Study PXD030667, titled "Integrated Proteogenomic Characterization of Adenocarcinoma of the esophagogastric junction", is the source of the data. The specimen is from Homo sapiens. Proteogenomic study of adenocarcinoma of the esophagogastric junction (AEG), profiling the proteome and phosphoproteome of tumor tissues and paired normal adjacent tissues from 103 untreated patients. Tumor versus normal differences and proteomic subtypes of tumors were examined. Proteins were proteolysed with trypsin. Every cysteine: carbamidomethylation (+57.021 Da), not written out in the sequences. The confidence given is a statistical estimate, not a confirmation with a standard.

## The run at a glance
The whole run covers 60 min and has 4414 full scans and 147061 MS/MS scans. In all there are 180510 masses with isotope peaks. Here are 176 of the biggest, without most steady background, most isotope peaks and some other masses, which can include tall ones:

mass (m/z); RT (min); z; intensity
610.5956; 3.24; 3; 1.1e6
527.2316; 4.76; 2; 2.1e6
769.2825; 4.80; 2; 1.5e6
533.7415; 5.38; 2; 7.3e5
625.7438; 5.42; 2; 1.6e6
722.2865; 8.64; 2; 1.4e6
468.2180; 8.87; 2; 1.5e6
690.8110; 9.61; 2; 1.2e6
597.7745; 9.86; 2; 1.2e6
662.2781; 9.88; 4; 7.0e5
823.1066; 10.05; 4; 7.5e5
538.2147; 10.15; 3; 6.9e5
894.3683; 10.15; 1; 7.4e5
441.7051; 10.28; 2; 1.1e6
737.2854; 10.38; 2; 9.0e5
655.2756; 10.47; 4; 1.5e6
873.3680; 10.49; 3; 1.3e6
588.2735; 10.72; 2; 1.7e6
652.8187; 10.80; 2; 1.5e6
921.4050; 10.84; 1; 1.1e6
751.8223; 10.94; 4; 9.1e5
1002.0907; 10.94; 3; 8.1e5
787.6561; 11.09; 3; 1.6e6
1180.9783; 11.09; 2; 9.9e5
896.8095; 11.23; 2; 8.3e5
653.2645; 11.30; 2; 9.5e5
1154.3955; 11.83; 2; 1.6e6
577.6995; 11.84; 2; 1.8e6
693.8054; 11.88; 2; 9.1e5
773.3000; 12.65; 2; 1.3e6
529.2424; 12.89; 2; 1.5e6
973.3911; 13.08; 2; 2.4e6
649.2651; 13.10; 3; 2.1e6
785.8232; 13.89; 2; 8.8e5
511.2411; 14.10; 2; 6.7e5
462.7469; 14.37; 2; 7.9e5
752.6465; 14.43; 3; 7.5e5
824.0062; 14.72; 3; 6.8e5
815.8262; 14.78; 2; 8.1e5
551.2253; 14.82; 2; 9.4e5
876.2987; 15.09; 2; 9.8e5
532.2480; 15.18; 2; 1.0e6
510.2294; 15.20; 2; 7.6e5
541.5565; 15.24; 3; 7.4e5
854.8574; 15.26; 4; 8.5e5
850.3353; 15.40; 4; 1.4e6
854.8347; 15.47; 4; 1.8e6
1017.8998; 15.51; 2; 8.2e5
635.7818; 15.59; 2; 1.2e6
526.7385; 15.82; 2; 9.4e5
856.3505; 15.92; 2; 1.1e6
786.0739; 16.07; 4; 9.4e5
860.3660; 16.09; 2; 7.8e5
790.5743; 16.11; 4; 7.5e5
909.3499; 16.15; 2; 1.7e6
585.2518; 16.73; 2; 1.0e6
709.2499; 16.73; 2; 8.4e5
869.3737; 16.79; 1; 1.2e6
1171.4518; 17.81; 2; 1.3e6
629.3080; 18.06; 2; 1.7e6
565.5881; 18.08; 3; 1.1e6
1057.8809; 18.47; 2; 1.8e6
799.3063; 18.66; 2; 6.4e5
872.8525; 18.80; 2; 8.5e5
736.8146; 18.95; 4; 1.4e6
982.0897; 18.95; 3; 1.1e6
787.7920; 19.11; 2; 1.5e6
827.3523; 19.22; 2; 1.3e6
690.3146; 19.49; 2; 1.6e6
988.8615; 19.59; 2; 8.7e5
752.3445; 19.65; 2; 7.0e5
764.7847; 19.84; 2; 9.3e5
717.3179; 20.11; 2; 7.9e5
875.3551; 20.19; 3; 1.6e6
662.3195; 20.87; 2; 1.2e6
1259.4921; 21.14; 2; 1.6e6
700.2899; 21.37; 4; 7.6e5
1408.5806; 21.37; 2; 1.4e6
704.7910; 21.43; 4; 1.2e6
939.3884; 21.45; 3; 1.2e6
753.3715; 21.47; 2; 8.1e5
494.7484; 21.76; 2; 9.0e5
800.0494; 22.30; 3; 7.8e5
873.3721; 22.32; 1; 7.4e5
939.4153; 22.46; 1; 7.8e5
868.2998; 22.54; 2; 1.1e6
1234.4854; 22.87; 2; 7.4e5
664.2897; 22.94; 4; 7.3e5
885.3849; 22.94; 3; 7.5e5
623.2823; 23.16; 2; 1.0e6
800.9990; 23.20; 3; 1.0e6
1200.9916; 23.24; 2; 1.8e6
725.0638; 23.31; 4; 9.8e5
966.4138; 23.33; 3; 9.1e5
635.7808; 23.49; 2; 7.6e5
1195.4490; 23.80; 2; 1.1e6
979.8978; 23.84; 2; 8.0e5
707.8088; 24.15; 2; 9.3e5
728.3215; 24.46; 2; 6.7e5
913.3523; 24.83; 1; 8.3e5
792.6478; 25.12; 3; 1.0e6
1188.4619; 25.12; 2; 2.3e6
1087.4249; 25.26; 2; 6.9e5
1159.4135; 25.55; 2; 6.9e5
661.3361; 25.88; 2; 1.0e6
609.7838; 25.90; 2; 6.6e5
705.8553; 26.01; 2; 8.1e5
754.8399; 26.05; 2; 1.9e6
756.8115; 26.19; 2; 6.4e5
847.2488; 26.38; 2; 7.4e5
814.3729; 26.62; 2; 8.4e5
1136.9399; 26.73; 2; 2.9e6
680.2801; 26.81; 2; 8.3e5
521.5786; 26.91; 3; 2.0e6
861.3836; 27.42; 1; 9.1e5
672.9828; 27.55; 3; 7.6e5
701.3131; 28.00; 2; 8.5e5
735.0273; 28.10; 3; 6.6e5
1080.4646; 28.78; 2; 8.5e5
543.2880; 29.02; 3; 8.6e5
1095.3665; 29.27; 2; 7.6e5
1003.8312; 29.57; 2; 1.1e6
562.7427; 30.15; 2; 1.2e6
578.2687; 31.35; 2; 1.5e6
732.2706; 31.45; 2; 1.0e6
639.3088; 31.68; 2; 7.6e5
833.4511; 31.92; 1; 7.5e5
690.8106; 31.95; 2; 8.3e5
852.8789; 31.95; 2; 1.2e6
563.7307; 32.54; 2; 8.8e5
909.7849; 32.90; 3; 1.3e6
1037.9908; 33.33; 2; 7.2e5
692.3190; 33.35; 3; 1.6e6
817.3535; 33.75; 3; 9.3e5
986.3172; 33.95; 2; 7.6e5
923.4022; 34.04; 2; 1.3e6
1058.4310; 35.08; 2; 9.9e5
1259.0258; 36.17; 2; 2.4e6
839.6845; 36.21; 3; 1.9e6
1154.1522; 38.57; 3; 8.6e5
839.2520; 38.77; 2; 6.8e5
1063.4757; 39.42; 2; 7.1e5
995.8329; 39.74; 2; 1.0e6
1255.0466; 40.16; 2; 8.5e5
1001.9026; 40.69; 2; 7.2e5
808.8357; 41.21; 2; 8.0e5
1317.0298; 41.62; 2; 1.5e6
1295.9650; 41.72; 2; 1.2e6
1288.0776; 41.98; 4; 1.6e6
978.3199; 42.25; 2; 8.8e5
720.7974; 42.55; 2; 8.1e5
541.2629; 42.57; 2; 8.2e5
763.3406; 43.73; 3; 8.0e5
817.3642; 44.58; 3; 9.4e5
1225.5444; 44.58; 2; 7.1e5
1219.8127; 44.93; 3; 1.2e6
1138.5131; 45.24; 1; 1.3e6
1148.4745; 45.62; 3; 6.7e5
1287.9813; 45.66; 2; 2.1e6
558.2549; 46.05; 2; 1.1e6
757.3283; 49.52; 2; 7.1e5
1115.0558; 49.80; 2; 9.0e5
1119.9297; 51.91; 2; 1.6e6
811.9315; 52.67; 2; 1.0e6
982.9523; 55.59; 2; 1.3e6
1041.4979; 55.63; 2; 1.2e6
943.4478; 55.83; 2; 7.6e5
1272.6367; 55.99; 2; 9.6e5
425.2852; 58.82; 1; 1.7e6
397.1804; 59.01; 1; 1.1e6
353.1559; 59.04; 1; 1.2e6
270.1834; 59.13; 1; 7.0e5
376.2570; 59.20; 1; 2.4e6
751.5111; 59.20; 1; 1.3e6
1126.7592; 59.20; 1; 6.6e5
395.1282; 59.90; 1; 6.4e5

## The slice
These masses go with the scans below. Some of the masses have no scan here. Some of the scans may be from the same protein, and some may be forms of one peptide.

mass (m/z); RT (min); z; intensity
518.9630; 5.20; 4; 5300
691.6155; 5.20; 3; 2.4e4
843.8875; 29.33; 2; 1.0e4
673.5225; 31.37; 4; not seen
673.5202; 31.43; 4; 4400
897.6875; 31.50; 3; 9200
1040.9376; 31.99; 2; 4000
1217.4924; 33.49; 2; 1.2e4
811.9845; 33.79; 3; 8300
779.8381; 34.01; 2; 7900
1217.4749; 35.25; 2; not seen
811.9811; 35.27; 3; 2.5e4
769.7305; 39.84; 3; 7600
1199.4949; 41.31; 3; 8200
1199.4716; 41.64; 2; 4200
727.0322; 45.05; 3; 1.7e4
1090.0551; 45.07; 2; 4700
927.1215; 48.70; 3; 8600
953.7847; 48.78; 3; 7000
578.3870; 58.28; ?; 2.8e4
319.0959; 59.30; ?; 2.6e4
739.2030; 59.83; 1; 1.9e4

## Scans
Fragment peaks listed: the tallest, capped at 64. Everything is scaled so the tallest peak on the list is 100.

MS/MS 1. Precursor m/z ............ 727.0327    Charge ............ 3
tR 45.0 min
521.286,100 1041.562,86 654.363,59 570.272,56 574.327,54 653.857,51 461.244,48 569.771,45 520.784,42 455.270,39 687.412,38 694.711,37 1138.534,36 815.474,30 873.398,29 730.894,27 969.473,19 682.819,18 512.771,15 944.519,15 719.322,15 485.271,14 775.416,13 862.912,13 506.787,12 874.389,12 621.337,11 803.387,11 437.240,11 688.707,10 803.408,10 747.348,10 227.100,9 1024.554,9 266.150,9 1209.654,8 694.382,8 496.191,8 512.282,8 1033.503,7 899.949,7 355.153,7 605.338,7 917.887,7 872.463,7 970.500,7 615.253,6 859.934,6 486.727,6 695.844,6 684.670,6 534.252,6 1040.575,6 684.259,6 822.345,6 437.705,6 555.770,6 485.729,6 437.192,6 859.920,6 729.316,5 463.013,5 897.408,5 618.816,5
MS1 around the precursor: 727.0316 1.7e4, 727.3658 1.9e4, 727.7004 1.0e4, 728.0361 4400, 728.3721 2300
Potential peptides:
#1 LQGRPS(ph)PGPPAPEQLLSQAR | 0.99
Peak assignments:
227.100	int. PE
266.150	int. PPA
455.270	b4
461.244	y4
485.271	b10-H3PO4^2+
485.729	b9^2+
512.282	y9-H2O^2+
512.771	y9-NH3^2+
520.784	b11-H3PO4^2+
521.286	y9^2+
534.252	b10^2+
569.771	b11^2+
570.272	b11^2+ iso1
574.327	y5
605.338	y11^2+
621.337	b6-H3PO4
653.857	y12^2+
654.363	y12^2+ iso1
682.819	b13^2+
687.412	y6
694.382	precursor-H3PO4^3+
719.322	b6
730.894	y14^2+
775.416	b8-H3PO4
803.387	b15^2+
815.474	y7
859.934	b16^2+
862.912	y16^2+
872.463	b9-H3PO4
873.398	b8
944.519	y8
969.473	y18^2+
1033.503	y19^2+
1041.562	y9
1138.534	b11
1209.654	y11

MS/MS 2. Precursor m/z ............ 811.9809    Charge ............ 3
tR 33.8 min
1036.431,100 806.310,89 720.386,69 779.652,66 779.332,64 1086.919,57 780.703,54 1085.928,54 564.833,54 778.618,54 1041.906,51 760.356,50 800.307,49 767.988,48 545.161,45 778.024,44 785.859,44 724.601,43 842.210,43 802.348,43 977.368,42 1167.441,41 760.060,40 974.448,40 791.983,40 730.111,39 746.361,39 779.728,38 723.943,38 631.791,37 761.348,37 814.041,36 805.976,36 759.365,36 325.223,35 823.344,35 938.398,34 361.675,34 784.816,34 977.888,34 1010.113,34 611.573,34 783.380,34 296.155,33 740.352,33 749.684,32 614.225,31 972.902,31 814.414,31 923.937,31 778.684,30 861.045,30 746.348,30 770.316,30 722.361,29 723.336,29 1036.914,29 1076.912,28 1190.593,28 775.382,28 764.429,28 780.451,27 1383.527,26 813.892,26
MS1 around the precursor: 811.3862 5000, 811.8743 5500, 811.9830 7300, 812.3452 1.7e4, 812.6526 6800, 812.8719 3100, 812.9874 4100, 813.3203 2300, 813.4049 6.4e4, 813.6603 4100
Potential peptides:
#1 TYSECEDGTYS(ph)PEISWHHR | 0.45
#2 TYSECEDGTY(ph)SPEISWHHR | 0.05
Positional isomers that this scan does not fully resolve.
Peak assignments for the leading candidate:
361.675	y5^2+
722.361	y5
779.332	precursor-H3PO4^3+
805.976	precursor-H2O^3+
806.310	precursor-NH3^3+
977.368	y15^2+
1036.431	y17-H3PO4^2+
1041.906	y16^2+
1076.912	y17-NH3^2+

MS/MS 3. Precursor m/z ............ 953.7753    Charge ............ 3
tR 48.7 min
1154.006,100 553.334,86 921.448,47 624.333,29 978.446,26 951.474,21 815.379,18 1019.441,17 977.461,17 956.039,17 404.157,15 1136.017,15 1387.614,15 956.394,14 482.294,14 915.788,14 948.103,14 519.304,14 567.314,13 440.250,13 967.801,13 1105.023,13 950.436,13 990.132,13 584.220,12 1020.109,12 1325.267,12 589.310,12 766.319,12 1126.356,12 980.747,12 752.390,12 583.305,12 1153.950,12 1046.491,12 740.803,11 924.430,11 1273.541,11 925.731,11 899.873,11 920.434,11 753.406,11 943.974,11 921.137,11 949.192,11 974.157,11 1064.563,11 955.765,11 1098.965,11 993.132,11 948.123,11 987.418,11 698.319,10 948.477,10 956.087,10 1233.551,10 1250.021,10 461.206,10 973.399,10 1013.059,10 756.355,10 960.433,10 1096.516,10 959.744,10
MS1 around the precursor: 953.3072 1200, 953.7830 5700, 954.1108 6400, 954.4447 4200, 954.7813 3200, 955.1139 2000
Potential peptides:
#1 APASLLPPAPEHS(ph)PPSSPLT(ph)QPPEGPK | 0.35
#2 APASLLPPAPEHS(ph)PPSS(ph)PLTQPPEGPK | 0.25
#3 APASLLPPAPEHSPPSS(ph)PLT(ph)QPPEGPK | 0.15
#4 APASLLPPAPEHSPPS(ph)SPLT(ph)QPPEGPK | 0.05
Positional isomers that this scan does not fully resolve.
Peak assignments for the leading candidate:
440.250	b5
482.294	int. PASLL
553.334	b6
624.333	y6
752.390	y7
756.355	y14^2+
815.379	b16^2+
899.873	y16-NH3^2+
921.137	precursor-H3PO4^3+
948.103	precursor-NH3^3+
1046.491	y9
1105.023	y21-H3PO4^2+
1154.006	y21^2+

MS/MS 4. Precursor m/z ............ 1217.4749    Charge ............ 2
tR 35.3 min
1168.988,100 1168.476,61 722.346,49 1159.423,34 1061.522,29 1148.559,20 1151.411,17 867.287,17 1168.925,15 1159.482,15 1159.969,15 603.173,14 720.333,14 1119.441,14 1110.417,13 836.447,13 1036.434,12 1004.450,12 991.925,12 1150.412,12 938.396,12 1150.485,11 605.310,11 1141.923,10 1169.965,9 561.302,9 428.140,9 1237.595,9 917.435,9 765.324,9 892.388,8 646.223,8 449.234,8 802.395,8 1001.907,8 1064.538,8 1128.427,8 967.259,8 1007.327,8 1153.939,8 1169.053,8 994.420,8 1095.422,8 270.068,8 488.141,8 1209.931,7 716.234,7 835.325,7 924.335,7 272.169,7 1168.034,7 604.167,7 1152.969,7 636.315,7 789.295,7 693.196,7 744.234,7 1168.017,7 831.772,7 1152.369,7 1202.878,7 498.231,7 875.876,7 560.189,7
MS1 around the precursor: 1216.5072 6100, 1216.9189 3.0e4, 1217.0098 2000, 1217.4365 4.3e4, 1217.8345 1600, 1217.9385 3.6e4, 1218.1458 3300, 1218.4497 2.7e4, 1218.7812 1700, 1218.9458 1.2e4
Potential peptides:
#1 TYS(ph)ECEDGTYSPEISWHHR | 0.50
#2 T(ph)YSECEDGTYSPEISWHHR | 0.35
Positional isomers that this scan does not fully resolve.
Peak assignments for the leading candidate:
449.234	y3
722.346	y5
867.287	b7-H3PO4
1001.907	y16^2+
1036.434	y17-H3PO4^2+
1061.522	y8
1148.559	y9
1168.476	precursor-H3PO4^2+
1168.988	precursor-H3PO4^2+ iso1

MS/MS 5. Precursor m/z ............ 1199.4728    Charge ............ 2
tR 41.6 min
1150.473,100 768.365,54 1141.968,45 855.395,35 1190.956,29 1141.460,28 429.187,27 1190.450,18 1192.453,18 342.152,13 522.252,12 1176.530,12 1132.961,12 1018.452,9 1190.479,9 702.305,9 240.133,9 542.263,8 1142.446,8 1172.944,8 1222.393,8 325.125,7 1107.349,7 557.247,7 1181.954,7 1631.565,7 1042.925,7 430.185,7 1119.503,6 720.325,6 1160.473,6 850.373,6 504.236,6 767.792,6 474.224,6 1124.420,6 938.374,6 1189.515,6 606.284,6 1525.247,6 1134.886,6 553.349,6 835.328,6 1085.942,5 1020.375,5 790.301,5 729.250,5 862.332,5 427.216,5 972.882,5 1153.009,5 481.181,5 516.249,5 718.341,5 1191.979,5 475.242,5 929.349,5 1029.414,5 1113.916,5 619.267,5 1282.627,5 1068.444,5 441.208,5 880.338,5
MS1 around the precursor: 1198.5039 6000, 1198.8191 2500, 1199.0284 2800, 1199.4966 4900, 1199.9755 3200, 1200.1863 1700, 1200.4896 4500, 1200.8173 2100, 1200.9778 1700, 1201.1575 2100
Potential peptides:
#1 EKTYS(ph)ECEDGTYSPEISWH | 0.95
Peak assignments:
240.133	b2-H2O
342.152	y2
427.216	int. SPEI
429.187	y3
504.236	b4-H2O
522.252	b4
542.263	y4
720.325	b6-H3PO4
768.365	y6
855.395	y7
880.338	b7-H3PO4
1018.452	y8
1020.375	y16^2+
1085.942	y18-H3PO4^2+
1107.349	b8
1119.503	y9
1124.420	b9-H3PO4
1150.473	precursor-H3PO4^2+
1176.530	y10
1190.450	precursor-H2O^2+
1190.956	precursor-NH3^2+
1222.393	b9

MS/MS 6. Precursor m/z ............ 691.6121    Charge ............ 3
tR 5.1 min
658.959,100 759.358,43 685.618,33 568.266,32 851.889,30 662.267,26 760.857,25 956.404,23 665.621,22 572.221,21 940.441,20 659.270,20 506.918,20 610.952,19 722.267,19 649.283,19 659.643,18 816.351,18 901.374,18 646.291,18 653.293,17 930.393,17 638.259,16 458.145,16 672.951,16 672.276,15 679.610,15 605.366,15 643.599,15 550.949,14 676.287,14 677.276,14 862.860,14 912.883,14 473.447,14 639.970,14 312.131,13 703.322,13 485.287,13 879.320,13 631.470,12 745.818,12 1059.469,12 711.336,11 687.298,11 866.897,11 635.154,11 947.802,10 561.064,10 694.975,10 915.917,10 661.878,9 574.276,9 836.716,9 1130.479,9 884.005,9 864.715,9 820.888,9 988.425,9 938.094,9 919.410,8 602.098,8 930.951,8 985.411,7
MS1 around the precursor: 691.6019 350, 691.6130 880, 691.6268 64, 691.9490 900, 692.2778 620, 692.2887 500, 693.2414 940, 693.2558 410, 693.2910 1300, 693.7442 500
Potential peptides:
#1 GSEDS(ph)PPKHAGNNESHSSR | 0.55
Peak assignments:
312.131	int. SHS
458.145	b5-H3PO4
572.221	b11^2+
643.599	y17^3+
653.293	y12-H2O^2+
658.959	precursor-H3PO4^3+
677.276	b13-H2O^2+
685.618	precursor-H2O^3+
759.358	y14^2+
816.351	y7
915.917	y17-H3PO4^2+
930.393	y8

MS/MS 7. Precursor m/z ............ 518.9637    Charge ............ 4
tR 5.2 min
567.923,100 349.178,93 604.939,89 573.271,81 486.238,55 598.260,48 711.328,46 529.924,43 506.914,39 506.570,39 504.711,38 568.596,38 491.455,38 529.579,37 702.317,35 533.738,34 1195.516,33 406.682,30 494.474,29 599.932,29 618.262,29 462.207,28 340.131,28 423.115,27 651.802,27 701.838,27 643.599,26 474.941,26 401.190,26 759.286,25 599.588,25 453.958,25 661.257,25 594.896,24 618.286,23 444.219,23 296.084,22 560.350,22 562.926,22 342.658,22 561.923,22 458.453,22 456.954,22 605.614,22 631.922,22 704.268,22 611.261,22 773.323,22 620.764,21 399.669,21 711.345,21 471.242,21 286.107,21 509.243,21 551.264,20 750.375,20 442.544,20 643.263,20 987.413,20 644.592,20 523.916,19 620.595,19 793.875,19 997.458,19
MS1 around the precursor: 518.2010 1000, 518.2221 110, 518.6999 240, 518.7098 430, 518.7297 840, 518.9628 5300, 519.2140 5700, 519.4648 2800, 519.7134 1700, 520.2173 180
Potential peptides:
#1 GSEDS(ph)PPKHAGNNESHSSR | 0.90
#2 GS(ph)EDSPPKHAGNNESHSSR | 0.05
Positional isomers that this scan does not fully resolve.
Peak assignments for the leading candidate:
342.658	y6-H2O^2+
349.178	y3
399.669	y7-H2O^2+
486.238	y4
494.474	precursor-H3PO4^4+
504.711	y18^4+
506.570	y14^3+
573.271	y5
598.260	y11^2+
643.599	y17^3+
701.838	y13-H2O^2+
702.317	y6
793.875	y15-H3PO4^2+
987.413	y9
1195.516	y11

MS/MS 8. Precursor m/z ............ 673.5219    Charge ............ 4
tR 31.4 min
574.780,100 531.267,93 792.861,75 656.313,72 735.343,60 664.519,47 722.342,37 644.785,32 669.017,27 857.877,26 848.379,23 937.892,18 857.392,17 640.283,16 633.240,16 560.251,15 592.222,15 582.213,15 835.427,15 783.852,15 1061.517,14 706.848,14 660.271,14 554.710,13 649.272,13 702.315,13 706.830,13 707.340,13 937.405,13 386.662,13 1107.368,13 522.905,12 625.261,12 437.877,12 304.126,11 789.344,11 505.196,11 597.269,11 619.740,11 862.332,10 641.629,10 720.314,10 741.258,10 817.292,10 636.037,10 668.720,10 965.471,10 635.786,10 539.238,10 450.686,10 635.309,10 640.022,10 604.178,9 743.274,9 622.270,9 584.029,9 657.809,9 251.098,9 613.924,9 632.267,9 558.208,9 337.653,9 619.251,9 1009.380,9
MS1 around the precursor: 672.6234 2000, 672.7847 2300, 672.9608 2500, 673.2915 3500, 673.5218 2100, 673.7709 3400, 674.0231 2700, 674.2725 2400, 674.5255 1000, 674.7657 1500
Potential peptides:
#1 EKTYS(ph)ECEDGTYSPEISWHHR | 0.45
#2 EKT(ph)YSECEDGTYSPEISWHHR | 0.45
#3 EKTY(ph)SECEDGTYSPEISWHHR | 0.10
Positional isomers that this scan does not fully resolve.
Peak assignments for the leading candidate:
437.877	y10^3+
505.196	b8-H3PO4^2+
531.267	y8^2+
574.780	y9^2+
625.261	y15^3+
635.309	y4
656.313	y10^2+
669.017	precursor-H2O^4+
706.848	y11^2+
720.314	b6-H3PO4
722.342	y5
735.343	y12^2+
783.852	y13-H2O^2+
792.861	y13^2+
835.427	y6
848.379	y14-H2O^2+
857.392	y14^2+
937.405	y15^2+
1009.380	b8-H3PO4
1061.517	y8
1107.368	b8

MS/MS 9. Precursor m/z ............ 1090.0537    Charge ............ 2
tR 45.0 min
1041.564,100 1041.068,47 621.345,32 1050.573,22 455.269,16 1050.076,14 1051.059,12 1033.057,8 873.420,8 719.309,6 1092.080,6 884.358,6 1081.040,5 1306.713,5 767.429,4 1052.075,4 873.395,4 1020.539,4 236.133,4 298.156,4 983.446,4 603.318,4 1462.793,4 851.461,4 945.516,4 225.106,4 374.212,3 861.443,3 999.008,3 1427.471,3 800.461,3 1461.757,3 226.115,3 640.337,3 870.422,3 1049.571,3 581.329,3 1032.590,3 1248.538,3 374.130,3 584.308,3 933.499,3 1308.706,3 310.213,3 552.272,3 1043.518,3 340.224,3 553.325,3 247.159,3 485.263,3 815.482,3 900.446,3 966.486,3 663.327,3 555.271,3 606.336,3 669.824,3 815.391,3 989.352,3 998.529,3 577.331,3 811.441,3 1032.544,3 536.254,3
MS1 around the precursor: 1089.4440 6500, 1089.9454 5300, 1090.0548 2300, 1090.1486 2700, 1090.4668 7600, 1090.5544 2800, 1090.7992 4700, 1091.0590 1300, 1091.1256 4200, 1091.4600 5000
Same neutral mass as scan 1, in a different charge state and at about the same time. Shared peaks include scan 1's b4, b8, y7 and y9.
Potential peptides:
#1 LQGRPS(ph)PGPPAPEQLLSQAR | 0.90
Peak assignments:
374.212	y3
455.269	b4
485.263	b10-H3PO4^2+
581.329	int. PEQLL
621.345	b6-H3PO4
815.482	y7
873.395	b8
1041.068	precursor-H3PO4^2+
1041.564	y9
1081.040	precursor-H2O^2+
1306.713	y12

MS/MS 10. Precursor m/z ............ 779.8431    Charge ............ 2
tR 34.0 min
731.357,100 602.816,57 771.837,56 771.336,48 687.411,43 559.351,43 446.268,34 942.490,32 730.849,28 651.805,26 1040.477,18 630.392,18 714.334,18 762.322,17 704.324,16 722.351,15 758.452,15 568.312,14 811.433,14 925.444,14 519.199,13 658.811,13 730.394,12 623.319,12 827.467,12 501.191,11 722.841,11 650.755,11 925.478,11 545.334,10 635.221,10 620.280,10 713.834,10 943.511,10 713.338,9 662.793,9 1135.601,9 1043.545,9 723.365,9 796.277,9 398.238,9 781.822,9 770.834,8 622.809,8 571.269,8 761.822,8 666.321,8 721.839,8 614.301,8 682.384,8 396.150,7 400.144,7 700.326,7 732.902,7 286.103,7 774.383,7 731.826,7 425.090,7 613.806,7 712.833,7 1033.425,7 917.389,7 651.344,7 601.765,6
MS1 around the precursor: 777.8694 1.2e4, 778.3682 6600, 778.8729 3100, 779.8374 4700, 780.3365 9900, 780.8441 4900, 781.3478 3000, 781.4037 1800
Potential peptides:
#1 ESSNTDS(ph)AGALGTLR | 0.99
Peak assignments:
286.103	b3-H2O
400.144	b4-H2O
446.268	y4
501.191	b5-H2O
519.199	b5
559.351	y5
571.269	y11^2+
622.809	y13-H3PO4^2+
630.392	y6
662.793	y13-H2O^2+
666.321	y14-H3PO4^2+
687.411	y7
730.849	precursor-H3PO4^2+
758.452	y8
770.834	precursor-H2O^2+
771.336	precursor-NH3^2+
771.837	precursor-NH3^2+ iso1
827.467	y9-H3PO4
925.444	y9
942.490	y10-H3PO4
1040.477	y10
1043.545	y11-H3PO4

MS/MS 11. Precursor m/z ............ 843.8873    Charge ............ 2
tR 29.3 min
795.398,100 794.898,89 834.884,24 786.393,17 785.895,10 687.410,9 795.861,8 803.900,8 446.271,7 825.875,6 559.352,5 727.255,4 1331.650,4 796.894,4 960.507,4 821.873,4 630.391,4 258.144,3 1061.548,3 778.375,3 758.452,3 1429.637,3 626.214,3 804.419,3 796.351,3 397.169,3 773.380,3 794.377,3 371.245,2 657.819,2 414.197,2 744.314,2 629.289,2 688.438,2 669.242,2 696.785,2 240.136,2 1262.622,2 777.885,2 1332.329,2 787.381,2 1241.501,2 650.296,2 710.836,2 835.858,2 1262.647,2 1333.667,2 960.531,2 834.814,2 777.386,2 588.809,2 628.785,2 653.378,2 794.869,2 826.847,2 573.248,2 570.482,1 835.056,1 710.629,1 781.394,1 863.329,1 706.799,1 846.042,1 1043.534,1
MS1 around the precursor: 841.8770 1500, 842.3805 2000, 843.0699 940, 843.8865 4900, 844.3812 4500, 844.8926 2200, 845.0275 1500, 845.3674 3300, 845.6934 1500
Against scan 10, this peptide measures about 128.09 Da heavier. Shared peaks include scan 10's y4, y5, y6, y7 and y8.
Potential peptides:
#1 KES(ph)SNTDSAGALGTLR | 0.85
#2 KESS(ph)NTDSAGALGTLR | 0.10
Positional isomers that this scan does not fully resolve.
Peak assignments for the leading candidate:
240.136	b2-H2O
258.144	b2
371.245	y3-H2O
414.197	b4-H3PO4
446.271	y4
559.352	y5
626.214	b5
629.289	b6-H3PO4
630.391	y6
687.410	y7
706.799	y14-NH3^2+
727.255	b6
744.314	b7-H3PO4
758.452	y8
794.898	precursor-H3PO4^2+
795.398	precursor-H3PO4^2+ iso1
834.884	precursor-H2O^2+
960.507	y10
1043.534	y11-H2O
1061.548	y11
1241.501	b12
1262.622	y13
1331.650	y14-H3PO4
1429.637	y14

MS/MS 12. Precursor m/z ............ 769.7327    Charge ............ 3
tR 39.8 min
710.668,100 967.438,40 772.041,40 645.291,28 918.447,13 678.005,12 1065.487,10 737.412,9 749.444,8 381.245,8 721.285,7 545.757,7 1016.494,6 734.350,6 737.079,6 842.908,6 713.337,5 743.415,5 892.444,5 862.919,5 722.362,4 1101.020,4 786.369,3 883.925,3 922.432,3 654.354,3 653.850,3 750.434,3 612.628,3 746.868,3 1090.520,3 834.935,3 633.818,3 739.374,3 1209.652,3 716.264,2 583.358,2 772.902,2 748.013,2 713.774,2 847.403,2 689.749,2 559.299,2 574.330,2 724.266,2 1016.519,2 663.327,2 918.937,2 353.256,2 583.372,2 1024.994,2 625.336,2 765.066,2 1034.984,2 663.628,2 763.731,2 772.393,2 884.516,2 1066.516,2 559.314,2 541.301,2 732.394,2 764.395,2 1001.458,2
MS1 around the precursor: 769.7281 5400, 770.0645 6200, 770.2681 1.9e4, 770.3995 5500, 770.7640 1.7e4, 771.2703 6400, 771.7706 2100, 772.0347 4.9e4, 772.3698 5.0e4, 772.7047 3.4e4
Relative to scan 1, the neutral mass is about 128.10 Da heavier. Recurring here: scan 1's y5, y11, y12^2+ and y16^2+. Moved by the same mass, divided by the ion's charge: scan 1's b4 to 583.372 (b5 here), b6 to 847.403 (b7 here), b11^2+ to 633.818 (b12^2+ here), b13^2+ to 746.868 (b14^2+ here).
Potential peptides:
#1 KLQGRPS(ph)PGPPAPEQLLSQAR | 0.90
Peak assignments:
574.330	y5
583.372	b5
633.818	b12^2+
653.850	y12^2+
654.354	y12^2+ iso1
737.079	precursor-H3PO4^3+
737.412	precursor-H3PO4^3+ iso1
746.868	b14^2+
749.444	b7-H3PO4
763.731	precursor-H2O^3+
847.403	b7
862.919	y16^2+
1024.994	y19-NH3^2+
1209.652	y11

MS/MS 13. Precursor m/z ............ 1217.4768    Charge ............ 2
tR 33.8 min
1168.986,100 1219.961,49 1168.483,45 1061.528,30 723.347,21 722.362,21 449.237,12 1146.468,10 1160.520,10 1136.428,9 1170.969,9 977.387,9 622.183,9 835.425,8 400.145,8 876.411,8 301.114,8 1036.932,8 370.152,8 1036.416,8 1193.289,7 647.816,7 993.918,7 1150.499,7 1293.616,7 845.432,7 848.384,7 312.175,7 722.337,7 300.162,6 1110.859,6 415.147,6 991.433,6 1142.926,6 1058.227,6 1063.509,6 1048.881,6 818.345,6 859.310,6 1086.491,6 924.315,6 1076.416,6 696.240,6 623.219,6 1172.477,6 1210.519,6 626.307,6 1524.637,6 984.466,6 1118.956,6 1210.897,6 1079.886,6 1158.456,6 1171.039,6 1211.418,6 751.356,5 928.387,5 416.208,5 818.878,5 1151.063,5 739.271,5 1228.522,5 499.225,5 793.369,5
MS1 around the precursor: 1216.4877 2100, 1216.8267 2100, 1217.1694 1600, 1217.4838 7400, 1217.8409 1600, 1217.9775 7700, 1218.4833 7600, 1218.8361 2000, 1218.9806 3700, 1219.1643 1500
Potential peptides:
#1 TYSECEDGTYS(ph)PEISWHHR | 0.98
Peak assignments:
312.175	y2
449.237	y3
623.219	b5-H2O
722.337	y5
835.425	y6
848.384	y14-H3PO4^2+
924.315	b8-H2O
928.387	y15-H3PO4^2+
977.387	y15^2+
1036.416	y17-H3PO4^2+
1061.528	y8
1076.416	y17-H2O^2+
1158.456	y18-NH3^2+
1168.483	precursor-H3PO4^2+
1168.986	precursor-H3PO4^2+ iso1
1210.519	y9-H2O
1228.522	y9
1293.616	y10-H3PO4

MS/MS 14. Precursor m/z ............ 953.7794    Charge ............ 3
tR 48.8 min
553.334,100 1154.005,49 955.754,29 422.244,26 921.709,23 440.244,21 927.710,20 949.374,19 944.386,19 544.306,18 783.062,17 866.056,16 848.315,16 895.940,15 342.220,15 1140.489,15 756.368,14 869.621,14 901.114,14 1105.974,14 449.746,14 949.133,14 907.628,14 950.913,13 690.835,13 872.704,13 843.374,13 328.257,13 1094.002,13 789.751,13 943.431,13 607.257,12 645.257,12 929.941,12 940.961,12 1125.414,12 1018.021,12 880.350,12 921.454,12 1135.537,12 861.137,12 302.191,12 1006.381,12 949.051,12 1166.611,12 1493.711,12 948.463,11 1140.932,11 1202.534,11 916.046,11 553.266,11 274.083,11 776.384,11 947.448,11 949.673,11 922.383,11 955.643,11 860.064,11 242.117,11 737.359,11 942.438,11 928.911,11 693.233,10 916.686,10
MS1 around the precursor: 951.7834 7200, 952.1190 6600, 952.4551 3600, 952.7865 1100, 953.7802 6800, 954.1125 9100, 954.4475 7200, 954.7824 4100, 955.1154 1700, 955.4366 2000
Potential peptides:
#1 APASLLPPAPEHS(ph)PPSS(ph)PLTQPPEGPK | 0.15
#2 APASLLPPAPEHSPPSS(ph)PLT(ph)QPPEGPK | 0.15
#3 APASLLPPAPEHSPPS(ph)S(ph)PLTQPPEGPK | 0.15
Positional isomers that this scan does not fully resolve.
Peak assignments for the leading candidate:
422.244	b5-H2O
440.244	b5
553.334	b6
756.368	y14^2+
1154.005	y21^2+
1493.711	y14-H2O

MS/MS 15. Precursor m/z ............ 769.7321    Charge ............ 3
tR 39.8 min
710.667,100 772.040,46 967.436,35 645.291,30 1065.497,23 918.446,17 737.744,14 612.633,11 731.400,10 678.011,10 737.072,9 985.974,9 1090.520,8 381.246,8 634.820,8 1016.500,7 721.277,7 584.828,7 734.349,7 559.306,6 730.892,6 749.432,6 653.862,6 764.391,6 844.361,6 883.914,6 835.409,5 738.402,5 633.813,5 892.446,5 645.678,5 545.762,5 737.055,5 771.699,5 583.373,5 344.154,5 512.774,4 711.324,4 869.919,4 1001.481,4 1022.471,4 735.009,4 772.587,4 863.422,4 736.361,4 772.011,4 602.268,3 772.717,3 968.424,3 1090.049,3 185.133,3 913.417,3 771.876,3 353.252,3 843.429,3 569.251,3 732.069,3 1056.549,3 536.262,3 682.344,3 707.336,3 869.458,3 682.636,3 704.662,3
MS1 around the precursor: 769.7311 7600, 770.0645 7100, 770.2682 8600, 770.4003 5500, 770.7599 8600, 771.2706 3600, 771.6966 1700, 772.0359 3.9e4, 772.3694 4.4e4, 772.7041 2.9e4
Same precursor as scan 12 and at about the same time. Shared peaks include that scan's b5, b12^2+ and y12^2+.
Potential peptides:
#1 KLQGRPS(ph)PGPPAPEQLLSQAR | 0.90
Peak assignments:
512.774	y9-NH3^2+
583.373	b5
584.828	b12-H3PO4^2+
633.813	b12^2+
653.862	y12^2+
682.344	b13^2+
730.892	y14^2+
731.400	y14^2+ iso1
737.072	precursor-H3PO4^3+
749.432	b7-H3PO4
1001.481	b9
1090.049	y20^2+

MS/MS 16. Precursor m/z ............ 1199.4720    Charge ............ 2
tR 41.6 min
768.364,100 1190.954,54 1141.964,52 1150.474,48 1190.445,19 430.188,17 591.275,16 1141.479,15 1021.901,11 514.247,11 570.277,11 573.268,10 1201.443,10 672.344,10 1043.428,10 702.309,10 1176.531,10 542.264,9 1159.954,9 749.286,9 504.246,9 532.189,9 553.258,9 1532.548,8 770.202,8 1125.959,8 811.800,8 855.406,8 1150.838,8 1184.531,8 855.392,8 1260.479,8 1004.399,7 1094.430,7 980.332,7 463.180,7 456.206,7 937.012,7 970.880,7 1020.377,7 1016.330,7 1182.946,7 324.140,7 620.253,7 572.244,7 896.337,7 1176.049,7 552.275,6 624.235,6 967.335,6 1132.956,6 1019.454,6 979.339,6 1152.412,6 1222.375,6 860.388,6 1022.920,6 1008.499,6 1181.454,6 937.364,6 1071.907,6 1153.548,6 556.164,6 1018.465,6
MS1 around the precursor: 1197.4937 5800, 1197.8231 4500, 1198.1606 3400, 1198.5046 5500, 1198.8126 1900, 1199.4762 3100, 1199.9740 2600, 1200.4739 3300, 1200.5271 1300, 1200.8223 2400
The same precursor as scan 5 and at about the same time. Recurring here: that scan's b9, y4, y6, y7, y8, y10 and y16^2+.
Potential peptides:
#1 EKTYS(ph)ECEDGTYSPEISWH | 0.90
#2 EKT(ph)YSECEDGTYSPEISWH | 0.05
Positional isomers that this scan does not fully resolve.
Peak assignments for the leading candidate:
504.246	b4-H2O
542.264	y4
591.275	b5-H3PO4
768.364	y6
855.406	y7
1018.465	y8
1020.377	y16^2+
1021.901	y17-H3PO4^2+
1125.959	y18-H2O^2+
1150.474	precursor-H3PO4^2+
1176.531	y10
1181.454	b10-H3PO4
1190.445	precursor-H2O^2+
1190.954	precursor-NH3^2+
1222.375	b9

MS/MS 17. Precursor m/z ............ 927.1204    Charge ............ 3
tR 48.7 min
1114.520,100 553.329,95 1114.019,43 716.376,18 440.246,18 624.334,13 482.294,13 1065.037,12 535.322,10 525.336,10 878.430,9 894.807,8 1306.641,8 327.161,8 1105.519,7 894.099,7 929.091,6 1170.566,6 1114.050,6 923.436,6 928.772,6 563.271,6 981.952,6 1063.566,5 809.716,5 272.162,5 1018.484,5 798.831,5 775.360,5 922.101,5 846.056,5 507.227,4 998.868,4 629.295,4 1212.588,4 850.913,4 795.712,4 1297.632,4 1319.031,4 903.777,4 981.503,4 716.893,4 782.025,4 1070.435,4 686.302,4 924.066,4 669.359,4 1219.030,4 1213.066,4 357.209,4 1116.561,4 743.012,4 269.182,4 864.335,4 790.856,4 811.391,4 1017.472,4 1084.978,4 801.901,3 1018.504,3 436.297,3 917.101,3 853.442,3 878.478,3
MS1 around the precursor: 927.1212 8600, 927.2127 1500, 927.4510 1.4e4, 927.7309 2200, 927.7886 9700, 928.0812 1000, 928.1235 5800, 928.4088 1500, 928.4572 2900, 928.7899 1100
Potential peptides:
#1 APASLLPPAPEHS(ph)PPSSPLTQPPEGPK | 0.55
#2 APASLLPPAPEHSPPSS(ph)PLTQPPEGPK | 0.30
#3 APASLLPPAPEHSPPS(ph)SPLTQPPEGPK | 0.05
Positional isomers that this scan does not fully resolve.
Peak assignments for the leading candidate:
327.161	b4
440.246	b5
482.294	int. PASLL
525.336	a6
535.322	b6-H2O
553.329	b6
624.334	y6
716.376	y14^2+
790.856	y15-H2O^2+
853.442	y8
1063.566	y10
1065.037	y21-H3PO4^2+
1105.519	y21-NH3^2+
1114.019	y21^2+
1114.520	y21^2+ iso1
1170.566	y22^2+
1297.632	y25-NH3^2+

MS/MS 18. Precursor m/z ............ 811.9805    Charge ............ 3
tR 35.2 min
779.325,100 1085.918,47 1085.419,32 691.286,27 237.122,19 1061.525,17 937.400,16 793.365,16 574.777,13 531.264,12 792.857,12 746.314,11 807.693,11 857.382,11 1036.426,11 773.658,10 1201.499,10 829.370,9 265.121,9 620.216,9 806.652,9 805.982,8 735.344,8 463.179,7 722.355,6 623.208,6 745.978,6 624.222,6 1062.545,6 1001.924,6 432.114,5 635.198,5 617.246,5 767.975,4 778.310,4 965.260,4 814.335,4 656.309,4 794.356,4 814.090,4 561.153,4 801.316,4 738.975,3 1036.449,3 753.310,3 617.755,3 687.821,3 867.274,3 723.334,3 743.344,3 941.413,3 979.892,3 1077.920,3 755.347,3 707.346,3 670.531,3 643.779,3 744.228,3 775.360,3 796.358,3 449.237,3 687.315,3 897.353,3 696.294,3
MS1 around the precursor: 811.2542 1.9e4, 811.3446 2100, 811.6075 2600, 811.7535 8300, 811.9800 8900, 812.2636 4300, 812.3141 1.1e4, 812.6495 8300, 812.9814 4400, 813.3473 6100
Potential peptides:
#1 TYS(ph)ECEDGTYSPEISWHHR | 0.99
Peak assignments:
237.122	a2
265.121	b2
432.114	b3
449.237	y3
463.179	b4-H3PO4
531.264	y8^2+
561.153	b4
574.777	y9^2+
623.208	b5-H3PO4
656.309	y10^2+
722.355	y5
735.344	y12^2+
779.325	precursor-H3PO4^3+
792.857	y13^2+
793.365	y13^2+ iso1
805.982	precursor-H2O^3+
857.382	y14^2+
867.274	b7-H3PO4
937.400	y15^2+
965.260	b7
1001.924	y16^2+
1036.426	y17-H3PO4^2+
1061.525	y8
1085.419	y17^2+
1085.918	y17^2+ iso1

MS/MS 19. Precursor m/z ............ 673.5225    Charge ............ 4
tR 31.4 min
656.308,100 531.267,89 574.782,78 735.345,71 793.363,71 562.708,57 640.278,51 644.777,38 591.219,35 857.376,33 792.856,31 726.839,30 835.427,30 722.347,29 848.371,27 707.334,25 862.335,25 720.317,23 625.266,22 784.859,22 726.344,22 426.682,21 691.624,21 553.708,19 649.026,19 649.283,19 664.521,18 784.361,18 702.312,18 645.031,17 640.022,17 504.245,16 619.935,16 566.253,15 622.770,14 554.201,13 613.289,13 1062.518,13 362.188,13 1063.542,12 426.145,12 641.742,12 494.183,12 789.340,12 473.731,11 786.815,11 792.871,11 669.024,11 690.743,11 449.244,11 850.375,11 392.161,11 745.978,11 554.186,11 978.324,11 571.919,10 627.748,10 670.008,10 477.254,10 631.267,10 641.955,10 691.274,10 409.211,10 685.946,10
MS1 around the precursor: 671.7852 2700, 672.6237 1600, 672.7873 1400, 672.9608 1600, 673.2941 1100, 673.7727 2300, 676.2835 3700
Compared with scan 13, the neutral mass is about 257.12 Da heavier. The peaks in common include scan 13's y3, y5 and y6.
Potential peptides:
#1 EKTYS(ph)ECEDGTYSPEISWHHR | 0.60
#2 EKT(ph)YSECEDGTYSPEISWHHR | 0.35
#3 EKTY(ph)SECEDGTYSPEISWHHR | 0.05
Positional isomers that this scan does not fully resolve.
Peak assignments for the leading candidate:
409.211	y6-H2O^2+
449.244	y3
473.731	y7-H2O^2+
504.245	b4-H2O
531.267	y8^2+
554.186	b8^2+
562.708	b9-H3PO4^2+
571.919	y14^3+
574.782	y9^2+
591.219	b10-H3PO4^2+
625.266	y15^3+
641.742	b11-H3PO4^2+
649.026	precursor-H3PO4^4+
656.308	y10^2+
669.024	precursor-H2O^4+
690.743	b11^2+
720.317	b6-H3PO4
722.347	y5
726.344	y12-H2O^2+
726.839	y12-NH3^2+
735.345	y12^2+
784.361	y13-NH3^2+
784.859	y13-NH3^2+ iso1
792.856	y13^2+
835.427	y6
848.371	y14-H2O^2+
857.376	y14^2+
978.324	b7

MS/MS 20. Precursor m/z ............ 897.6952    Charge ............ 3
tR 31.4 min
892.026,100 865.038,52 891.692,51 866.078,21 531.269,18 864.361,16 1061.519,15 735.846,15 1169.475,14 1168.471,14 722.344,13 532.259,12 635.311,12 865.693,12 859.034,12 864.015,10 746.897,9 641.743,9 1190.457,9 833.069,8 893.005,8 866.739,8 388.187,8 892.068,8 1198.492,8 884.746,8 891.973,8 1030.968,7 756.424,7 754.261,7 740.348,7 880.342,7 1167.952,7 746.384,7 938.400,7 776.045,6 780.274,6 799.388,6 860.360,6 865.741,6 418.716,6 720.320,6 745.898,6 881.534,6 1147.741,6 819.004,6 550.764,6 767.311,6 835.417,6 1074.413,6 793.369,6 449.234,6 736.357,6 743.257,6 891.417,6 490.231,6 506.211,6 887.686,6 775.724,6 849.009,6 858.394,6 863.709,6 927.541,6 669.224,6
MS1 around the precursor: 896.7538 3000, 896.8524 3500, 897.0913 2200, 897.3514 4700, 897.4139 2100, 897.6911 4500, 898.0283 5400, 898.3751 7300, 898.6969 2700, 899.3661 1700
Potential peptides:
#1 EKTYSECEDGTYS(ph)PEISWHHR | 0.35
#2 EKTYS(ph)ECEDGTYSPEISWHHR | 0.30
#3 EKT(ph)YSECEDGTYSPEISWHHR | 0.15
#4 EKTYSECEDGT(ph)YSPEISWHHR | 0.05
Positional isomers that this scan does not fully resolve.
Peak assignments for the leading candidate:
449.234	y3
531.269	y8^2+
635.311	y4
641.743	b11-H2O^2+
720.320	b6-H2O
722.344	y5
835.417	y6
865.038	precursor-H3PO4^3+
880.342	b7-H2O
891.692	precursor-H2O^3+
892.026	precursor-NH3^3+
1061.519	y8
1168.471	y19-H3PO4^2+
1190.457	b19^2+

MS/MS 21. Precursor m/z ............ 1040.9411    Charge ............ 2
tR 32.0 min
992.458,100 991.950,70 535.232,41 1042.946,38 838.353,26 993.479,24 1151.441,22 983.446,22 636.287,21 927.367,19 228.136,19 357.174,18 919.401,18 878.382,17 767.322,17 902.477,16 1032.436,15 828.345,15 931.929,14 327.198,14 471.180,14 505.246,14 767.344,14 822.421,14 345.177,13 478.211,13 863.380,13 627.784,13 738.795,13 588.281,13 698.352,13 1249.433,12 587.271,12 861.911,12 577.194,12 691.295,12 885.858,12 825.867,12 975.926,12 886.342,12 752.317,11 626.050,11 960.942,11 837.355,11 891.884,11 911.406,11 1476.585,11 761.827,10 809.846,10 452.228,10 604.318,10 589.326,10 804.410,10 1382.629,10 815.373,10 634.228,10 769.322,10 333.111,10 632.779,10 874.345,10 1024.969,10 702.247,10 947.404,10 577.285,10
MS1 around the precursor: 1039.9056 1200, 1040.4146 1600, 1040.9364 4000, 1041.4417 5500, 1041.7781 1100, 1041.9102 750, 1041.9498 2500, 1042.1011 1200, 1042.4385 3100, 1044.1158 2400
Potential peptides:
#1 VQEFTVKS(ph)EDAMTGDTDK | 0.99
Peak assignments:
228.136	b2
345.177	y3-H2O
357.174	b3
478.211	y4
535.232	y5
587.271	b5-H2O
636.287	y6
738.795	y13^2+
767.322	y7
838.353	y8
878.382	y16-H3PO4^2+
927.367	y16^2+
991.950	precursor-H3PO4^2+
992.458	precursor-H3PO4^2+ iso1
1032.436	precursor-NH3^2+
1151.441	y11-H3PO4
1249.433	y11
1476.585	y13

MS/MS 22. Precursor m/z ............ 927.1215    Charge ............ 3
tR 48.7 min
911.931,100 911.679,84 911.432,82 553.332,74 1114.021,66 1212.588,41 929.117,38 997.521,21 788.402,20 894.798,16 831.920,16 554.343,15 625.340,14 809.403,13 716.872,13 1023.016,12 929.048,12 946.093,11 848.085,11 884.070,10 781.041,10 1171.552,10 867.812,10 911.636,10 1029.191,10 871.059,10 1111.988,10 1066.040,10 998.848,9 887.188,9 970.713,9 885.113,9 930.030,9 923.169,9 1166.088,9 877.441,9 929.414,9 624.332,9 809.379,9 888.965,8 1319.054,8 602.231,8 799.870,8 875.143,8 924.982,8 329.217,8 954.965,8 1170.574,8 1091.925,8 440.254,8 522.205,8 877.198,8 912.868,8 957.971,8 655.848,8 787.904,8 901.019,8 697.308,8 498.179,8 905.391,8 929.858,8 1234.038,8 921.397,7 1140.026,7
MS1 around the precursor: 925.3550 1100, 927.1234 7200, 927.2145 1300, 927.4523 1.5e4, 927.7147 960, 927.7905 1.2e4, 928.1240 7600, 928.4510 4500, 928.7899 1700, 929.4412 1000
Potential peptides:
#1 APASLLPPAPEHSPPSS(ph)PLTQPPEGPK | 0.25
#2 APASLLPPAPEHSPPSSPLT(ph)QPPEGPK | 0.15
#3 APASLLPPAPEHS(ph)PPSSPLTQPPEGPK | 0.10
#4 APASLLPPAPEHSPPS(ph)SPLTQPPEGPK | 0.10
Positional isomers that this scan does not fully resolve.
Peak assignments for the leading candidate:
440.254	b5
553.332	b6
624.332	y6
799.870	y15^2+
954.965	b19-H2O^2+
1114.021	y21^2+
1170.574	y22^2+

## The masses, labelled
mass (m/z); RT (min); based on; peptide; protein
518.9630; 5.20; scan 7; GSEDS(ph)PPKHAGNNESHSSR (site uncertain); PTDSS1
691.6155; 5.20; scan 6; GSEDS(ph)PPKHAGNNESHSSR (uncertain); PTDSS1, if the peptide is right
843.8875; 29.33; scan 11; KES(ph)SNTDSAGALGTLR (site uncertain); NOS3
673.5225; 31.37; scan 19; EKTYS(ph)ECEDGTYSPEISWHHR (site uncertain); PTDSS1
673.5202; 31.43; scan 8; EKTYS(ph)ECEDGTYSPEISWHHR (site uncertain); PTDSS1
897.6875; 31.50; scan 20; EKTYSECEDGTYS(ph)PEISWHHR (site uncertain); PTDSS1
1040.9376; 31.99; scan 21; VQEFTVKS(ph)EDAMTGDTDK; ANK3
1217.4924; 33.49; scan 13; TYSECEDGTYS(ph)PEISWHHR; PTDSS1
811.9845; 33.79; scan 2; TYSECEDGTYS(ph)PEISWHHR (only a guess); PTDSS1, if the peptide is right
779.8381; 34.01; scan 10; ESSNTDS(ph)AGALGTLR; NOS3
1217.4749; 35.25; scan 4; TYS(ph)ECEDGTYSPEISWHHR (site uncertain); PTDSS1
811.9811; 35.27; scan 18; TYS(ph)ECEDGTYSPEISWHHR; PTDSS1
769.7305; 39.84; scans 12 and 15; KLQGRPS(ph)PGPPAPEQLLSQAR; NOS3
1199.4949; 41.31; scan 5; EKTYS(ph)ECEDGTYSPEISWH; PTDSS1
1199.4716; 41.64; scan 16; EKTYS(ph)ECEDGTYSPEISWH (site uncertain); PTDSS1
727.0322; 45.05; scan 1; LQGRPS(ph)PGPPAPEQLLSQAR; NOS3
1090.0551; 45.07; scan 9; LQGRPS(ph)PGPPAPEQLLSQAR; NOS3
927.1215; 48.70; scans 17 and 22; APASLLPPAPEHS(ph)PPSSPLTQPPEGPK (site uncertain); NOS3
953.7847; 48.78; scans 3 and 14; APASLLPPAPEHS(ph)PPSSPLT(ph)QPPEGPK (only a guess); NOS3, if the peptide is right
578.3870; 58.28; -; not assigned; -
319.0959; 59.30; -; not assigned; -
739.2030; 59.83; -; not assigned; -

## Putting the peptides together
- Scans 1, 9, 10, 11, 12, 15 and 17: 5 peptides of Nitric oxide synthase 3 (NOS3, P29474). These scans cover residues 41-67, 108-128 and 631-646 of its 1203 residues. Scans 3, 14 and 22 may belong here too.
- Scans 4, 5, 7, 8, 13, 16, 18, 19 and 20: 4 peptides of Phosphatidylserine synthase 1 (PTDSS1, P48651). These scans cover residues 413-433 and 438-456 of its 473 residues. Scans 2 and 6 may belong here too.